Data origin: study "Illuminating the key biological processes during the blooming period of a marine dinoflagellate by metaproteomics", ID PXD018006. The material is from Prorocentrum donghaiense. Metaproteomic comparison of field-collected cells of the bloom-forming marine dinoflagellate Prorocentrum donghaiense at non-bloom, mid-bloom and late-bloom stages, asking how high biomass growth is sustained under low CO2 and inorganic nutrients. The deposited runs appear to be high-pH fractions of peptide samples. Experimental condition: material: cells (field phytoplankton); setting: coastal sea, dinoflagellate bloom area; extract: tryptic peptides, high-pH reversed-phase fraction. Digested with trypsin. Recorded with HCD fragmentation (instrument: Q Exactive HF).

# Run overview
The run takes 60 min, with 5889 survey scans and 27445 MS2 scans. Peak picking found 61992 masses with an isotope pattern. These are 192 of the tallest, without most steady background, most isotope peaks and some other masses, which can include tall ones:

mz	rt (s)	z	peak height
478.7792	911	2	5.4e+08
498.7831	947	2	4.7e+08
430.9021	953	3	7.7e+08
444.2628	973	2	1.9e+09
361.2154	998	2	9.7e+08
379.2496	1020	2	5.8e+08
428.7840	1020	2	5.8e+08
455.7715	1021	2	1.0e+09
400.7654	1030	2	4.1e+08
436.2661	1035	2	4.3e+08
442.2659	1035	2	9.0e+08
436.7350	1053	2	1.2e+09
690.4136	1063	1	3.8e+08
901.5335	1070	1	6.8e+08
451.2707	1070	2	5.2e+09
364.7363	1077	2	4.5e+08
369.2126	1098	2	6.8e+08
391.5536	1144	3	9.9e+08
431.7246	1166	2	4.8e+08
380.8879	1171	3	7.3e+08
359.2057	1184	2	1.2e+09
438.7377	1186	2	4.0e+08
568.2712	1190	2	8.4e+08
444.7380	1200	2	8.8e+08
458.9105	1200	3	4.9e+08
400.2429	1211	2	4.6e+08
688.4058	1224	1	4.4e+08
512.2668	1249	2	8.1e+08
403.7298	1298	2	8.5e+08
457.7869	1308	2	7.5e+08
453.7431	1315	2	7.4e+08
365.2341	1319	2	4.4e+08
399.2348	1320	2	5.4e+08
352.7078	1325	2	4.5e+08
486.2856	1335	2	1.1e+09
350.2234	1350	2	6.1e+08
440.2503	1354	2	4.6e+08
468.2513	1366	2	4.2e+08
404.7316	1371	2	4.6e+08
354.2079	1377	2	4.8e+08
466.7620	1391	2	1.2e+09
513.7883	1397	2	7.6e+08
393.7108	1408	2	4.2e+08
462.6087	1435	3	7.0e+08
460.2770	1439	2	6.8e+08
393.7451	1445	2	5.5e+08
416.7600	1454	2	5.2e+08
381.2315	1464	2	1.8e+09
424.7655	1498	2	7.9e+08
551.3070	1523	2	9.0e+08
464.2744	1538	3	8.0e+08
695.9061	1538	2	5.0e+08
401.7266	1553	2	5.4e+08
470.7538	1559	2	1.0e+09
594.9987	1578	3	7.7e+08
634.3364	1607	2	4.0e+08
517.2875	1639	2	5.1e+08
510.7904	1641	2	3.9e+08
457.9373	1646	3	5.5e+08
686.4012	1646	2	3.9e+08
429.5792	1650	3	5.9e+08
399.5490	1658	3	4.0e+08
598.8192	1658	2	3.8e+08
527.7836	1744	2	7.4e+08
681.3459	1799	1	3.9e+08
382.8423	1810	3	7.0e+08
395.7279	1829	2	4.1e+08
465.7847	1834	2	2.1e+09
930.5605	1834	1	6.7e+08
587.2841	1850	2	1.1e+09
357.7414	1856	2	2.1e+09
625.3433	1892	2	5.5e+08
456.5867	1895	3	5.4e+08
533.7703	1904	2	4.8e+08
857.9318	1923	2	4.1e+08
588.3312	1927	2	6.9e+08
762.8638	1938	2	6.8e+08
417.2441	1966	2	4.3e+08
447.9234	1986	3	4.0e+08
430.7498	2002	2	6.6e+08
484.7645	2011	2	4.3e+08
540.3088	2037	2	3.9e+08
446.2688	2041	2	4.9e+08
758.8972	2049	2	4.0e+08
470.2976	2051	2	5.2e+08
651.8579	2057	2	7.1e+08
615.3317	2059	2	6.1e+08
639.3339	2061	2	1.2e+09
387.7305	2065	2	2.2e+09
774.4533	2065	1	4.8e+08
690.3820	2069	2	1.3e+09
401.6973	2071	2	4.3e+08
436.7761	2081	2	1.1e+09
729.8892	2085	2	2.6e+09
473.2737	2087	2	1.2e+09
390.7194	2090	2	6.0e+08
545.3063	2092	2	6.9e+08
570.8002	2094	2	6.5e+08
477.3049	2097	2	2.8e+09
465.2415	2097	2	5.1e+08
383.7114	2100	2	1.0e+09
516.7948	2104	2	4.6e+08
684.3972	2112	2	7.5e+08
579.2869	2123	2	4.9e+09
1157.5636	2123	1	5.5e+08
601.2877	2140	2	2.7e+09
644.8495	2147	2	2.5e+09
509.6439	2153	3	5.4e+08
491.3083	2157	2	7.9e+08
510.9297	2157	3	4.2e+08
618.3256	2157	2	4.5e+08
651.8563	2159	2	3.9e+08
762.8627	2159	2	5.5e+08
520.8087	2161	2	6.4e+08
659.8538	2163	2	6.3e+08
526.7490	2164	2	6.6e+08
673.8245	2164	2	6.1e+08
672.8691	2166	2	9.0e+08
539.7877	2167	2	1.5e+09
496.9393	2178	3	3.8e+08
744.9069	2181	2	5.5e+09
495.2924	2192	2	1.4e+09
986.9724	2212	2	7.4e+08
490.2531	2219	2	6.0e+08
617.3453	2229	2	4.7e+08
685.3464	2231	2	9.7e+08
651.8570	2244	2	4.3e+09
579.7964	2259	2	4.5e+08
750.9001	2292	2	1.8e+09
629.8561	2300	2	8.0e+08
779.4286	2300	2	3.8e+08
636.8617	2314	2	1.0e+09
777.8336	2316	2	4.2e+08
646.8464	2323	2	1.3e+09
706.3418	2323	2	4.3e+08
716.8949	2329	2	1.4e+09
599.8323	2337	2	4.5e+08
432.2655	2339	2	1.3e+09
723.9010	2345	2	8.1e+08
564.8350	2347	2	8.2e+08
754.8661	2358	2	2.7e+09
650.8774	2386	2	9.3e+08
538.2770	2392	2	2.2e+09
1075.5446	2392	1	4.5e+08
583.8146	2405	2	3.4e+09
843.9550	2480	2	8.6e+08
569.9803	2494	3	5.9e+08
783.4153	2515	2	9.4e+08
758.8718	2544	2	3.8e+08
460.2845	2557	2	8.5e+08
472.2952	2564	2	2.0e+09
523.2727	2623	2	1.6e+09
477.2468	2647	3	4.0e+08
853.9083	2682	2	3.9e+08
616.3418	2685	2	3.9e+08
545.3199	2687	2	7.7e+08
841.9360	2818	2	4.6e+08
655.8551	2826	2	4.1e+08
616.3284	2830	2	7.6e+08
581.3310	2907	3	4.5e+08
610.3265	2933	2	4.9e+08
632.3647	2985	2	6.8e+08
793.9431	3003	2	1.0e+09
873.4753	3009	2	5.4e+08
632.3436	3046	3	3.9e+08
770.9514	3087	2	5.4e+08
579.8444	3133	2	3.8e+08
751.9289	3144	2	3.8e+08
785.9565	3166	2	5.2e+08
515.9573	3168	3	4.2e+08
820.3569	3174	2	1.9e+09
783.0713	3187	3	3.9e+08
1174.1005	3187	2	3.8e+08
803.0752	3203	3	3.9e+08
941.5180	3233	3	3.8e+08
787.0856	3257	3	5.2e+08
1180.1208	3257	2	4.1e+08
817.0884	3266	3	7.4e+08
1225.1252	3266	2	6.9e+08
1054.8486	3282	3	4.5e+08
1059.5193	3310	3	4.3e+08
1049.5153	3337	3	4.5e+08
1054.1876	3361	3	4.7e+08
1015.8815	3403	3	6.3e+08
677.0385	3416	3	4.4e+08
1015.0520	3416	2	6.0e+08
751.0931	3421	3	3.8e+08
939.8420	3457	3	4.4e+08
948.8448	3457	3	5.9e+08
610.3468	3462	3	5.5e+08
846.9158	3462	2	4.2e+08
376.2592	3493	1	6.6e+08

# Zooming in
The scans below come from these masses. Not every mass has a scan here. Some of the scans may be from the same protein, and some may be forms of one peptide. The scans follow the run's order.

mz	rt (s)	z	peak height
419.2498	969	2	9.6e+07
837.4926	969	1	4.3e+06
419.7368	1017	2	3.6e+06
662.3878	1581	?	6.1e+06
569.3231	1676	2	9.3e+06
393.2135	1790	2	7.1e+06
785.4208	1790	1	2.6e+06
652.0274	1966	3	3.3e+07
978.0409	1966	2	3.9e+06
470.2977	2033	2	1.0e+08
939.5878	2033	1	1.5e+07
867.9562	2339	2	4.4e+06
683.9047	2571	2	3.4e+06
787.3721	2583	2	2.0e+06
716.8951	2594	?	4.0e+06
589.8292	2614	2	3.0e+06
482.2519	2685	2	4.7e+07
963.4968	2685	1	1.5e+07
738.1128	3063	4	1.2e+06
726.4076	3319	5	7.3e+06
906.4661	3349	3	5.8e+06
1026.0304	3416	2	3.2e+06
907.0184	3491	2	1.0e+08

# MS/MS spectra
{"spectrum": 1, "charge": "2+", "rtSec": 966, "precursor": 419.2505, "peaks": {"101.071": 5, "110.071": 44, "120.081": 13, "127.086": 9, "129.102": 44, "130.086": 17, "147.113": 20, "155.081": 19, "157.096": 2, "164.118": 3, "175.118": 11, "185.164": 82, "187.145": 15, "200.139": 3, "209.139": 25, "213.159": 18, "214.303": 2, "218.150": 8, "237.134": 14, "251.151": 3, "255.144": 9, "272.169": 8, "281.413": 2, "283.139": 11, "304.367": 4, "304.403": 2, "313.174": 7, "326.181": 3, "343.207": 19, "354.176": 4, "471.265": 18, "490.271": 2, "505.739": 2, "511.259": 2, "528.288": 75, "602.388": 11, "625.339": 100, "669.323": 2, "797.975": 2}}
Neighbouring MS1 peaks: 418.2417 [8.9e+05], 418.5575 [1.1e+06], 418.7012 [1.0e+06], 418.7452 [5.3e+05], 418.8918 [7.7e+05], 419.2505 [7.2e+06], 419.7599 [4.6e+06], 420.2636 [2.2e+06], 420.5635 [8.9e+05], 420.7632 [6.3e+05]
Sequence: LVPGQAPR, 98%
Fragment matches:
175.118  y1 +R
272.169  y2 +P
343.207  y3 +A
471.265  y4 +Q
528.288  y5 +G
625.339  y6 +P
313.174  y6(2+)
213.159  b2 +LV
255.144  y2-NH3
326.181  y3-NH3
511.259  y5-NH3
185.164  a2
127.086  internal-PG-CO
155.081  internal-PG
283.139  internal-PGQ
354.176  internal-PGQA
101.071  imm Q

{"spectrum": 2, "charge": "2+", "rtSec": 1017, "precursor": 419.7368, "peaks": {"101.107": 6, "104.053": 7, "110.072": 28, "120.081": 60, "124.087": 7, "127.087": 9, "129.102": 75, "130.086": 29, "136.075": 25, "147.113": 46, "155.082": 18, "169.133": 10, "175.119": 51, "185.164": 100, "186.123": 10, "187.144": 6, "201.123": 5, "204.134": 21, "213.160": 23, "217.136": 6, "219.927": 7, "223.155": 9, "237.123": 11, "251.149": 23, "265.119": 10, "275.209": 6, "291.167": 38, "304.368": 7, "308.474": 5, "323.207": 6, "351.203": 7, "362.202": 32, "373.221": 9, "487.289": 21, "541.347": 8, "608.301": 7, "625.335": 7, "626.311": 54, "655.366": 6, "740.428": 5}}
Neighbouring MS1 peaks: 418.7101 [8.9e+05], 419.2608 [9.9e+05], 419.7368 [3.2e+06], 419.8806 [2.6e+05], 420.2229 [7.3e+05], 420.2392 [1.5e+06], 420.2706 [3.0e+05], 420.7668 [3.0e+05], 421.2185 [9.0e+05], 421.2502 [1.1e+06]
Sequence: VLTYASGK, 99%
Fragment matches:
147.113  y1 +K
204.134  y2 +G
291.167  y3 +S
362.202  y4 +A
626.311  y6 +TY
213.160  b2 +VL
129.102  y1-H2O
130.086  y1-NH3
186.123  y2-H2O
608.301  y6-H2O
185.164  a2
237.123  internal-TY-CO
265.119  internal-TY
101.107  imm K
136.075  imm Y

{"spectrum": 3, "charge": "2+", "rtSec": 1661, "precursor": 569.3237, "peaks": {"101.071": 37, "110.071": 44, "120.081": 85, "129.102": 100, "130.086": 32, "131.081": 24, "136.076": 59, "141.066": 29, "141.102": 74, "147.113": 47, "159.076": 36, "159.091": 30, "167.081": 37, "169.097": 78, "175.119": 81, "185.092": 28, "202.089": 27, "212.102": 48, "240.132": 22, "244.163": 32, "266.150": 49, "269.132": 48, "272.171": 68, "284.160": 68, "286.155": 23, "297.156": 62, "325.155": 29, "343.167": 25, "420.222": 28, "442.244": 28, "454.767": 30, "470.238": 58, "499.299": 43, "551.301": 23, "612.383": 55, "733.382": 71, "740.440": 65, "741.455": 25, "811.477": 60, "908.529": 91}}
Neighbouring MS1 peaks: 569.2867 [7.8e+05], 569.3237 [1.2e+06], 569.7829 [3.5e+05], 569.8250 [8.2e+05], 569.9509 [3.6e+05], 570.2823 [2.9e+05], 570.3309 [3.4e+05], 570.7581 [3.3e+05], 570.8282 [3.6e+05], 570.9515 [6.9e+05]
Sequence: unassigned

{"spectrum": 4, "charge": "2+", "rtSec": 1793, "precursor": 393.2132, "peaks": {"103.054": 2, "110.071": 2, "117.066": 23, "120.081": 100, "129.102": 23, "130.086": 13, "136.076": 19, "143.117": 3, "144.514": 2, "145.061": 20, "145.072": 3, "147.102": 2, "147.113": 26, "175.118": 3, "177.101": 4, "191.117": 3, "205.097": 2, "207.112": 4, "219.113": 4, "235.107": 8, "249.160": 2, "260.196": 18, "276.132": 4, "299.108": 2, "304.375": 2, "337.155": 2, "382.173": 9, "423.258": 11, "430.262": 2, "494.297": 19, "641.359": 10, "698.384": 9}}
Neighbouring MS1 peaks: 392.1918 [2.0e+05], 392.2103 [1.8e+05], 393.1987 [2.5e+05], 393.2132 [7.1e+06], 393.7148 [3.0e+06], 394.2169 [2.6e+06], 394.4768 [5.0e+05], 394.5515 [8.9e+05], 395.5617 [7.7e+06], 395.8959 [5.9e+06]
Sequence: SGFAYLK, 99%
Fragment matches:
147.113  y1 +K
260.196  y2 +L
423.258  y3 +Y
494.297  y4 +A
641.359  y5 +F
698.384  y6 +G
145.061  b2 +SG
129.102  y1-H2O
130.086  y1-NH3
117.066  a2
177.101  internal-GF-CO
191.117  internal-FA-CO
205.097  internal-GF
207.112  internal-AY-CO
219.113  internal-FA
235.107  internal-AY
276.132  internal-GFA
382.173  internal-FAY
120.081  imm F
136.076  imm Y

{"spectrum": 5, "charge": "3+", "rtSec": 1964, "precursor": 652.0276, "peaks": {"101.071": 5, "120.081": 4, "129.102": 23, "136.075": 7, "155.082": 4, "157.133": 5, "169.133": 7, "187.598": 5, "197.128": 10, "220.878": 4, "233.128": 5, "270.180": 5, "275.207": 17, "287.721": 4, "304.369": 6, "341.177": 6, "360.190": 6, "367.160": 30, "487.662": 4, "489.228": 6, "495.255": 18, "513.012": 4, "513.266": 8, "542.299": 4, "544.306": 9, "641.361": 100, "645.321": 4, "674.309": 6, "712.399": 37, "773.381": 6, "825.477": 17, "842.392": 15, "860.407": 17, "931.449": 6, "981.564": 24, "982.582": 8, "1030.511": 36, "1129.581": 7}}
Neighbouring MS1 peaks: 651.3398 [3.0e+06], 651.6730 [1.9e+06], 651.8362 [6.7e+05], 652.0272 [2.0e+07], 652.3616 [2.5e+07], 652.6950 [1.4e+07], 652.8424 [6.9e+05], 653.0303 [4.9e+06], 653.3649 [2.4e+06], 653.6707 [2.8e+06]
Sequence: VPYVEGQSIGVIAPGPDKK, 98%
Fragment matches:
275.207  y2 +KK
544.306  y5 +GPD
641.361  y6 +P
712.399  y7 +A
825.477  y8 +I
981.564  y10 +GV
197.128  b2 +VP
360.190  b3 +Y
645.321  b6 +VEG
773.381  b7 +Q
860.407  b8 +S
1030.511  b10 +IG
1129.581  b11 +V
129.102  y1-H2O
842.392  b8-H2O
169.133  a2
155.082  internal-PG
270.180  internal-IGV
341.177  internal-PDK
367.160  internal-PGPD
495.255  internal-PGPDK
674.309  internal-PYVEGQ
101.071  imm Q
136.075  imm Y

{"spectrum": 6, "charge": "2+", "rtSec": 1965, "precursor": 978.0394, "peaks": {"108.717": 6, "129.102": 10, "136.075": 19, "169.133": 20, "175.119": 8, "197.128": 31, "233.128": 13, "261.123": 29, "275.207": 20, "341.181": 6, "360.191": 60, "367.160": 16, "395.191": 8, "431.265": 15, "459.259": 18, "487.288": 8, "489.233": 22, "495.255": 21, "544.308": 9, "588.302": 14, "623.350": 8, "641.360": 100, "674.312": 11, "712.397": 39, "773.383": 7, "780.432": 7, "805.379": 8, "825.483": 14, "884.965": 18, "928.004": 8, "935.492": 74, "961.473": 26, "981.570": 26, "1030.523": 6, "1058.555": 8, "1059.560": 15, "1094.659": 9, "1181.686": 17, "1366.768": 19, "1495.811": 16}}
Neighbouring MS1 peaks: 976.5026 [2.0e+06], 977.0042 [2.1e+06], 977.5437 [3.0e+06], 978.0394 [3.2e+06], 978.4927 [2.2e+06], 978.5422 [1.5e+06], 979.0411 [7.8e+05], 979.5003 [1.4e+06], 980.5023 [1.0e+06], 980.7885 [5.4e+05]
Sequence: VPYVEGQSIGVIAPGPDKK isolated at M+1, 99%
Fragment matches:
275.207  y2 +KK
487.288  y4 +PD
544.308  y5 +G
641.360  y6 +P
712.397  y7 +A
825.483  y8 +I
981.570  y10 +GV
1094.659  y11 +I
1181.686  y12 +S
1366.768  y14 +GQ
1495.811  y15 +E
928.004  y18(2+) +PYV
197.128  b2 +VP
360.191  b3 +Y
459.259  b4 +V
588.302  b5 +E
773.383  b7 +GQ
1030.523  b10 +SIG
129.102  y1-H2O
623.350  y6-H2O
169.133  a2
431.265  a4
233.128  internal-PY-CO
261.123  internal-PY
341.181  internal-PDK
367.160  internal-PGPD
489.233  internal-PYVE
495.255  internal-PGPDK
674.312  internal-PYVEGQ
136.075  imm Y

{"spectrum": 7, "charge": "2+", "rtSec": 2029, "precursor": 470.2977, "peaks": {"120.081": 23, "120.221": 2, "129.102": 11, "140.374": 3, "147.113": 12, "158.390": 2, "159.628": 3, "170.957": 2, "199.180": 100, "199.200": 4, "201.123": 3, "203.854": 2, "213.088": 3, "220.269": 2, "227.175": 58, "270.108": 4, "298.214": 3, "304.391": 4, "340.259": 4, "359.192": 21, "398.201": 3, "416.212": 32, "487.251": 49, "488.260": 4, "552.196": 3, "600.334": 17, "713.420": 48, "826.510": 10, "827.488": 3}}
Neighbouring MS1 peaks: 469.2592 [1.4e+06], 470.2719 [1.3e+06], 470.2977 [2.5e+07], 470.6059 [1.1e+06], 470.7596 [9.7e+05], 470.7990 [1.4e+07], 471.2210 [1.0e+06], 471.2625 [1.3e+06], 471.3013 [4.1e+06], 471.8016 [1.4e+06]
Sequence: ILLIAGPDK, 99%
Fragment matches:
147.113  y1 +K
359.192  y3 +PD
416.212  y4 +G
487.251  y5 +A
600.334  y6 +I
713.420  y7 +L
826.510  y8 +L
227.175  b2 +IL
340.259  b3 +L
129.102  y1-H2O
398.201  y4-H2O
199.180  a2
213.088  internal-PD
270.108  internal-GPD
298.214  internal-LIA

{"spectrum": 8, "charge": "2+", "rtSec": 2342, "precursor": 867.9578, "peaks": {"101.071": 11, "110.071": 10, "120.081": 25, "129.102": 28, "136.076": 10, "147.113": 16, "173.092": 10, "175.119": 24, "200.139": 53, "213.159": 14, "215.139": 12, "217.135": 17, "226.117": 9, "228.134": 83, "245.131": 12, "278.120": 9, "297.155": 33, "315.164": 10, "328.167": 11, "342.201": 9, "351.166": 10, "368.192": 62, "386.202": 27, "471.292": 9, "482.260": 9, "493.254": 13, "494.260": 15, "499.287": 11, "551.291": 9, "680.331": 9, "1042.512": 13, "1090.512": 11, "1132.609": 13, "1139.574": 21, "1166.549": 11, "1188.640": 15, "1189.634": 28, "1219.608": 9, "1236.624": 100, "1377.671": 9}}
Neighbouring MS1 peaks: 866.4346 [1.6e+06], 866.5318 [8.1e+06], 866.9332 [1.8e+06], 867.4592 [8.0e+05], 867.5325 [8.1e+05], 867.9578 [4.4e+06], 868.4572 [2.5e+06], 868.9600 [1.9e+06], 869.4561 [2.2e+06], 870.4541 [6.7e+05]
Sequence: NLSALPPGYENATFIK, 99%
Fragment matches:
147.113  y1 +K
493.254  y8(2+)
1139.574  y10 +PG
1236.624  y11 +P
228.134  b2 +NL
315.164  b3 +S
386.202  b4 +A
499.287  b5 +L
1042.512  b10
129.102  y1-H2O
1219.608  y11-NH3
297.155  b3-H2O
368.192  b4-H2O
482.260  b5-NH3
200.139  a2
471.292  a5
173.092  internal-AT
120.081  imm F
136.076  imm Y

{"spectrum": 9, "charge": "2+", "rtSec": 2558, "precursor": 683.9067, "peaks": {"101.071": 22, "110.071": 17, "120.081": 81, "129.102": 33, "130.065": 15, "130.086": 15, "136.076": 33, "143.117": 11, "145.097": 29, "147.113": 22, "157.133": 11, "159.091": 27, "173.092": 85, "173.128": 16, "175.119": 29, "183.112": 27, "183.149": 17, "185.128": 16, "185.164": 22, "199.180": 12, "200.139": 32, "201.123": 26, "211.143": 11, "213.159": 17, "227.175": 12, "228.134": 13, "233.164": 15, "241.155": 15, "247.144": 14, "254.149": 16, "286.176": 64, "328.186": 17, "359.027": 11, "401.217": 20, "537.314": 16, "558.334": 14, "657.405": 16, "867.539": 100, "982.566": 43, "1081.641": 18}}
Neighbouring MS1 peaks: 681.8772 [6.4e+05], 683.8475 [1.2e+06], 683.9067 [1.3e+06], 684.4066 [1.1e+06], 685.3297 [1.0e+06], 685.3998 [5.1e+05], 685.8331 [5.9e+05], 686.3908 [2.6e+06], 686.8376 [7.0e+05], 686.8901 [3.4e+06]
Sequence: TALVDPIVINVGR, 99%
Fragment matches:
175.119  y1 +R
558.334  y5
657.405  y6 +V
867.539  y8 +PI
982.566  y9 +D
1081.641  y10 +V
173.092  b2 +TA
286.176  b3 +L
145.097  a2
328.186  internal-LVD

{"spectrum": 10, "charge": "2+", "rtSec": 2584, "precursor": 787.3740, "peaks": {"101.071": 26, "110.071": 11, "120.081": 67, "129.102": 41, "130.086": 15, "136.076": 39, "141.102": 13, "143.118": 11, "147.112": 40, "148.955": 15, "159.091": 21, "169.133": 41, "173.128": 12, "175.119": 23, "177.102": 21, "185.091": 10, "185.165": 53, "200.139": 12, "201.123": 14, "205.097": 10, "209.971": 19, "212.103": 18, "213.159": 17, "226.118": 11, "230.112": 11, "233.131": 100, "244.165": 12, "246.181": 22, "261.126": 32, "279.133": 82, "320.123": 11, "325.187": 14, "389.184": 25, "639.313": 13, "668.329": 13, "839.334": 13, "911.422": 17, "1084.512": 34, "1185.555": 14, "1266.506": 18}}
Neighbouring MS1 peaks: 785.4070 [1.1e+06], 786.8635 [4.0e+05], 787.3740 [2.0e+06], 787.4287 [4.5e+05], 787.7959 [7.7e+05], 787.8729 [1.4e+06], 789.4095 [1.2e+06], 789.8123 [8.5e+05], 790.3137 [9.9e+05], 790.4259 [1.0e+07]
Sequence: M(ox)IQTPNSFFMDVK, 99%
Fragment matches:
147.112  y1 +K
246.181  y2 +V
639.313  y5 +FMD
1084.512  y9
1185.555  y10 +T
261.126  b2 +M(ox)I
389.184  b3 +Q
129.102  y1-H2O
130.086  y1-NH3
325.187  b3-CH4SO
233.131  a2
101.071  imm Q
120.081  imm F

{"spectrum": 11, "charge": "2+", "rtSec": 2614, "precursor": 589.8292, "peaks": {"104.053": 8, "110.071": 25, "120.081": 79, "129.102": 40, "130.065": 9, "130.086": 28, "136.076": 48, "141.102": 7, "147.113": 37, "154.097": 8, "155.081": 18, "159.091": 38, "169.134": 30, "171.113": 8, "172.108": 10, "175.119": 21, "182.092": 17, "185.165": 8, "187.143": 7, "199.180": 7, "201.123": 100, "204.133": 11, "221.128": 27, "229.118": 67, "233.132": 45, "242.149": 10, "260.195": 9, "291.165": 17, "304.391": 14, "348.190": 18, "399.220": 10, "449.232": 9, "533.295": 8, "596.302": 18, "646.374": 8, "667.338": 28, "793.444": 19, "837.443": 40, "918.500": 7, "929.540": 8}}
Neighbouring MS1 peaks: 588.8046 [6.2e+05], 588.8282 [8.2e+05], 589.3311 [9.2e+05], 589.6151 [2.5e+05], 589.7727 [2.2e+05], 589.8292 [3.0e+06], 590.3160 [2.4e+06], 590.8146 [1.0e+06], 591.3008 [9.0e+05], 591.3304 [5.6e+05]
Sequence: DLIGIAFTGSGK, 90%
Fragment matches:
147.113  y1 +K
204.133  y2 +G
291.165  y3 +S
348.190  y4 +G
449.232  y5 +T
596.302  y6 +F
667.338  y7 +A
837.443  y9 +GI
229.118  b2 +DL
399.220  b4 +IG
129.102  y1-H2O
130.086  y1-NH3
201.123  a2
171.113  internal-IG
242.149  internal-GIA
120.081  imm F

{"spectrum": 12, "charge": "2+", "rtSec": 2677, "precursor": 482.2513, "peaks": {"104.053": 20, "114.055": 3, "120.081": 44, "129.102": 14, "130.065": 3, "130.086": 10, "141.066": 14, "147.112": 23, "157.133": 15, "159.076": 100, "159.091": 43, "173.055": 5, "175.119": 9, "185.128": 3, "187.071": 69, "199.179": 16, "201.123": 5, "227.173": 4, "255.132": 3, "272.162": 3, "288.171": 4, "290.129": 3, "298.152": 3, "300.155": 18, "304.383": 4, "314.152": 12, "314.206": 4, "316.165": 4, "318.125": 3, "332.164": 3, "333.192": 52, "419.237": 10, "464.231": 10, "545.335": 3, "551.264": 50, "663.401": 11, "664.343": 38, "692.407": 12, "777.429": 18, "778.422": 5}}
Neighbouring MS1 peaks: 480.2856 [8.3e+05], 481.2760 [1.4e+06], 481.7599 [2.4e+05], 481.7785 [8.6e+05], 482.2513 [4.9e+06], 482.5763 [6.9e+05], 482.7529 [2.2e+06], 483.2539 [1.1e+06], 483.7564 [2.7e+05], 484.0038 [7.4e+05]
Sequence: DALLSMWK, 98%
Fragment matches:
147.112  y1 +K
333.192  y2 +W
464.231  y3 +M
551.264  y4 +S
664.343  y5 +L
777.429  y6 +L
187.071  b2 +DA
300.155  b3 +L
129.102  y1-H2O
130.086  y1-NH3
316.165  y2-NH3
159.076  a2
272.162  a3
157.133  internal-AL-CO
185.128  internal-AL
199.179  internal-LL-CO
201.123  internal-LS
227.173  internal-LL
290.129  internal-MW-CO
314.152  internal-LSM-H2O
314.206  internal-LLS
318.125  internal-MW
332.164  internal-LSM
104.053  imm M
159.091  imm W

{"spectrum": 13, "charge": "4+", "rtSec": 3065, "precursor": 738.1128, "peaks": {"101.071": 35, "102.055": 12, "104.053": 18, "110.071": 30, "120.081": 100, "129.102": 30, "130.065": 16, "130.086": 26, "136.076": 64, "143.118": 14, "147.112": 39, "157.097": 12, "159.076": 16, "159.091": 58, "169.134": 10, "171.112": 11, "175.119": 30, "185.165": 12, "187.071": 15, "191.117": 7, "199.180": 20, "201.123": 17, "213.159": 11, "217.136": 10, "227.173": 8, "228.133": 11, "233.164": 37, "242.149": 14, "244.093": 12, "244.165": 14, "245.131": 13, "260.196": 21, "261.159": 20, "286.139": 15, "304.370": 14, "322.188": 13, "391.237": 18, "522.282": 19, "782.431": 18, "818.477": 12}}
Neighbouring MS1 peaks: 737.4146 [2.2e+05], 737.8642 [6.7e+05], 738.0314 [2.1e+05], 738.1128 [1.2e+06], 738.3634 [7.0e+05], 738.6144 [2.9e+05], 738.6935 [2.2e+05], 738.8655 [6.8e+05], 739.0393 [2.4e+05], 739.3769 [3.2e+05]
Sequence: LAHNIQDKDDTMAALSADQQFLMMLK isolated at M+1, 50%
Fragment matches:
147.112  y1 +K
260.196  y2 +L
391.237  y3 +M
522.282  y4 +M
782.431  y6 +FL
322.188  b3 +LAH
129.102  y1-H2O
130.086  y1-NH3
101.071  imm Q
104.053  imm M
110.071  imm H
120.081  imm F

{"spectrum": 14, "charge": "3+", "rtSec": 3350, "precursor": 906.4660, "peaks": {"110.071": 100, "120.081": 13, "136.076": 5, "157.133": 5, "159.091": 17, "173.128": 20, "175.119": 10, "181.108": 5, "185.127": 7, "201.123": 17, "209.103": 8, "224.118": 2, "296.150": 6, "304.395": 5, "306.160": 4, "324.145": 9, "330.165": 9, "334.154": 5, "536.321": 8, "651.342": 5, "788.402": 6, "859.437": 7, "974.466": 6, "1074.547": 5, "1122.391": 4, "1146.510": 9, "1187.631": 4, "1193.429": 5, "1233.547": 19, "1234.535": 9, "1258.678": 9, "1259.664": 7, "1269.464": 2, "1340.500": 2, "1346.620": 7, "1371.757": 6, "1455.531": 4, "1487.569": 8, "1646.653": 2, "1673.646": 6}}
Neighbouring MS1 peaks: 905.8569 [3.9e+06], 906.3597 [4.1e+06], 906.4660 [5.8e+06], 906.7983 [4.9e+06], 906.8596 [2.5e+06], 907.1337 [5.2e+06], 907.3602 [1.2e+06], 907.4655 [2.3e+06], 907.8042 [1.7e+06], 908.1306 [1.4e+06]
Sequence: ALE(me)M(ox)E(me)AVSKALAILSGDDAHDLFTR, 35%; alternatively ALEM(ox)E(me)AVSK(me)ALAILSGDDAHDLFTR, 25%; alternatively ALE(me)M(ox)EAVSK(me)ALAILSGDDAHDLFTR, 25%
The doubt is over which residue is modified.
Fragment matches (first sequence):
175.119  y1 +R
536.321  y4 +LFT
651.342  y5 +D
788.402  y6 +H
859.437  y7 +A
974.466  y8 +D
1146.510  y10 +GD
1233.547  y11 +S
1346.620  y12 +L
185.127  b2 +AL
1074.547  b10
1187.631  b11 +L
1258.678  b12 +A
1371.757  b13 +I
157.133  a2
173.128  internal-LS-CO
181.108  internal-AH-CO
201.123  internal-LS
209.103  internal-AH
110.071  imm H
120.081  imm F

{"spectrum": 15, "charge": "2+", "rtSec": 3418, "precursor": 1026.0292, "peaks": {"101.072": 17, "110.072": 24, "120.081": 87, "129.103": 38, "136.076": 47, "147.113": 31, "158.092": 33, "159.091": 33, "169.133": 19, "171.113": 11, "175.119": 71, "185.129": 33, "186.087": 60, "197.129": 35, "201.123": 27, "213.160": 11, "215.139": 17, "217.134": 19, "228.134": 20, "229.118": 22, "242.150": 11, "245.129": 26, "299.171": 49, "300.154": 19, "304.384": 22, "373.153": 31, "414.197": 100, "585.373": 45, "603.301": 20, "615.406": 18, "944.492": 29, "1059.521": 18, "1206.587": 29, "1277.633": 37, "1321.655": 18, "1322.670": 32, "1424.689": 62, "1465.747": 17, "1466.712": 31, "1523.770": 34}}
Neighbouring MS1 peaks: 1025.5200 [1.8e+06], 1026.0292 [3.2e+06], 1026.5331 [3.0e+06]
Sequence: NALDIVFAFDEVISFGHR isolated at M+1, 99%
Fragment matches:
175.119  y1 +R
603.301  y5
944.492  y8 +EVI
1059.521  y9 +D
1206.587  y10 +F
1277.633  y11 +A
1424.689  y12 +F
1523.770  y13 +V
186.087  b2 +NA
299.171  b3 +L
414.197  b4 +D
158.092  a2
185.129  internal-AL
201.123  internal-IS
213.160  internal-IV
229.118  internal-LD
300.154  internal-ALD
110.072  imm H
120.081  imm F

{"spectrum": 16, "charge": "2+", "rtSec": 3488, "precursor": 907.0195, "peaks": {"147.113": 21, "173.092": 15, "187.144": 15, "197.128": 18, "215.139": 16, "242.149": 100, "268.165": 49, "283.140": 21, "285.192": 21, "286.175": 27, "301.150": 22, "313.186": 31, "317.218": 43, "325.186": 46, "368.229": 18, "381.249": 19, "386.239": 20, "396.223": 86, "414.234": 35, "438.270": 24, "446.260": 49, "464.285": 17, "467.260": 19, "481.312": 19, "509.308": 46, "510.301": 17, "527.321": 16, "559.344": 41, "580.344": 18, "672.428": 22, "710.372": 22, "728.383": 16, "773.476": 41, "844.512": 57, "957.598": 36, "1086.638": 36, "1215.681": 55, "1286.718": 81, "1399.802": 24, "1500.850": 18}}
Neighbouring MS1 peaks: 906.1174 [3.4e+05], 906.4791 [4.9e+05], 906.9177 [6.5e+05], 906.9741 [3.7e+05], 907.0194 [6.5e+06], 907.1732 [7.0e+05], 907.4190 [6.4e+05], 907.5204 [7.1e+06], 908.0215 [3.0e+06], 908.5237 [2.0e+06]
Sequence: no reliable match

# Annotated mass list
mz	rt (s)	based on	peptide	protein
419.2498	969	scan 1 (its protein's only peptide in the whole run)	LVPGQAPR	DUF2382 domain-containing protein (A0ABN9W3S8) (rests on one peptide)
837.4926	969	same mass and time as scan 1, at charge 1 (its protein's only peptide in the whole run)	LVPGQAPR	DUF2382 domain-containing protein (A0ABN9W3S8) (rests on one peptide)
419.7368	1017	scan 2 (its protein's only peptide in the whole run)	VLTYASGK	EIPR1-like beta-propeller domain-containing protein (A0ABN9PIP4) (rests on one peptide)
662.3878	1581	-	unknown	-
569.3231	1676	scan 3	unknown	-
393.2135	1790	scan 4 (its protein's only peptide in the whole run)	SGFAYLK	Uncharacterized protein (A0ABN9UQW0) (rests on one peptide)
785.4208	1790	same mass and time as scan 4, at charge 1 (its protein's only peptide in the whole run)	SGFAYLK	Uncharacterized protein (A0ABN9UQW0) (rests on one peptide)
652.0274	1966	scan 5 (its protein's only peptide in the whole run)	VPYVEGQSIGVIAPGPDKK	ferredoxin--NADP(+) reductase (A0ABN9RNN4) (rests on one peptide)
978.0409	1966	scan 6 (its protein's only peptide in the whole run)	VPYVEGQSIGVIAPGPDKK isolated at M+1	ferredoxin--NADP(+) reductase (A0ABN9RNN4) (rests on one peptide)
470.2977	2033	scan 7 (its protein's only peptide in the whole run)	ILLIAGPDK	Uncharacterized protein (A0ABN9TQY6) (rests on one peptide)
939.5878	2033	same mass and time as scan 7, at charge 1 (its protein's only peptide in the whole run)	ILLIAGPDK	Uncharacterized protein (A0ABN9TQY6) (rests on one peptide)
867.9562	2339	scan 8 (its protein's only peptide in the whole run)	NLSALPPGYENATFIK	PpiC domain-containing protein (A0ABN9QHC6) (rests on one peptide)
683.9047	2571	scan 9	TALVDPIVINVGR	RNA helicase (A0ABN9PFS6)
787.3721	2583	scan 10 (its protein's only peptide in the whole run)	M(ox)IQTPNSFFMDVK	40S ribosomal protein S27 (A0ABN9UZ96) (rests on one peptide)
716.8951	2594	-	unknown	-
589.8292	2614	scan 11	DLIGIAFTGSGK	RNA helicase (A0ABN9PFS6)
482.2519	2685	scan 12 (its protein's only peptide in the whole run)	DALLSMWK	Sulfotransferase domain-containing protein (A0ABN9QV38) (rests on one peptide)
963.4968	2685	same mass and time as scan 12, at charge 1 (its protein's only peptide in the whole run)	DALLSMWK	Sulfotransferase domain-containing protein (A0ABN9QV38) (rests on one peptide)
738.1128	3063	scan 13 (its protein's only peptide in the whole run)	LAHNIQDKDDTMAALSADQQFLMMLK isolated at M+1 (uncertain)	Uncharacterized protein (A0ABN9WQN4), if the peptide is right (rests on one peptide)
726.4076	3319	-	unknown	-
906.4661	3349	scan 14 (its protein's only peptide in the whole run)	ALE(me)M(ox)E(me)AVSKALAILSGDDAHDLFTR (site uncertain)	Uncharacterized protein (A0ABN9WQN4) (rests on one peptide)
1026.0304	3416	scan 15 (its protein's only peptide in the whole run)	NALDIVFAFDEVISFGHR isolated at M+1	Coatomer subunit delta (A0ABN9S0V0) (rests on one peptide)
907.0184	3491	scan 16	unknown	-

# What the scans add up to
- Scans 9 and 11: 2 peptides of RNA helicase (PCOR1329_LOCUS2582, A0ABN9PFS6, Prorocentrum cordatum). These scans cover residues 223-234 and 393-405 of its 637 residues.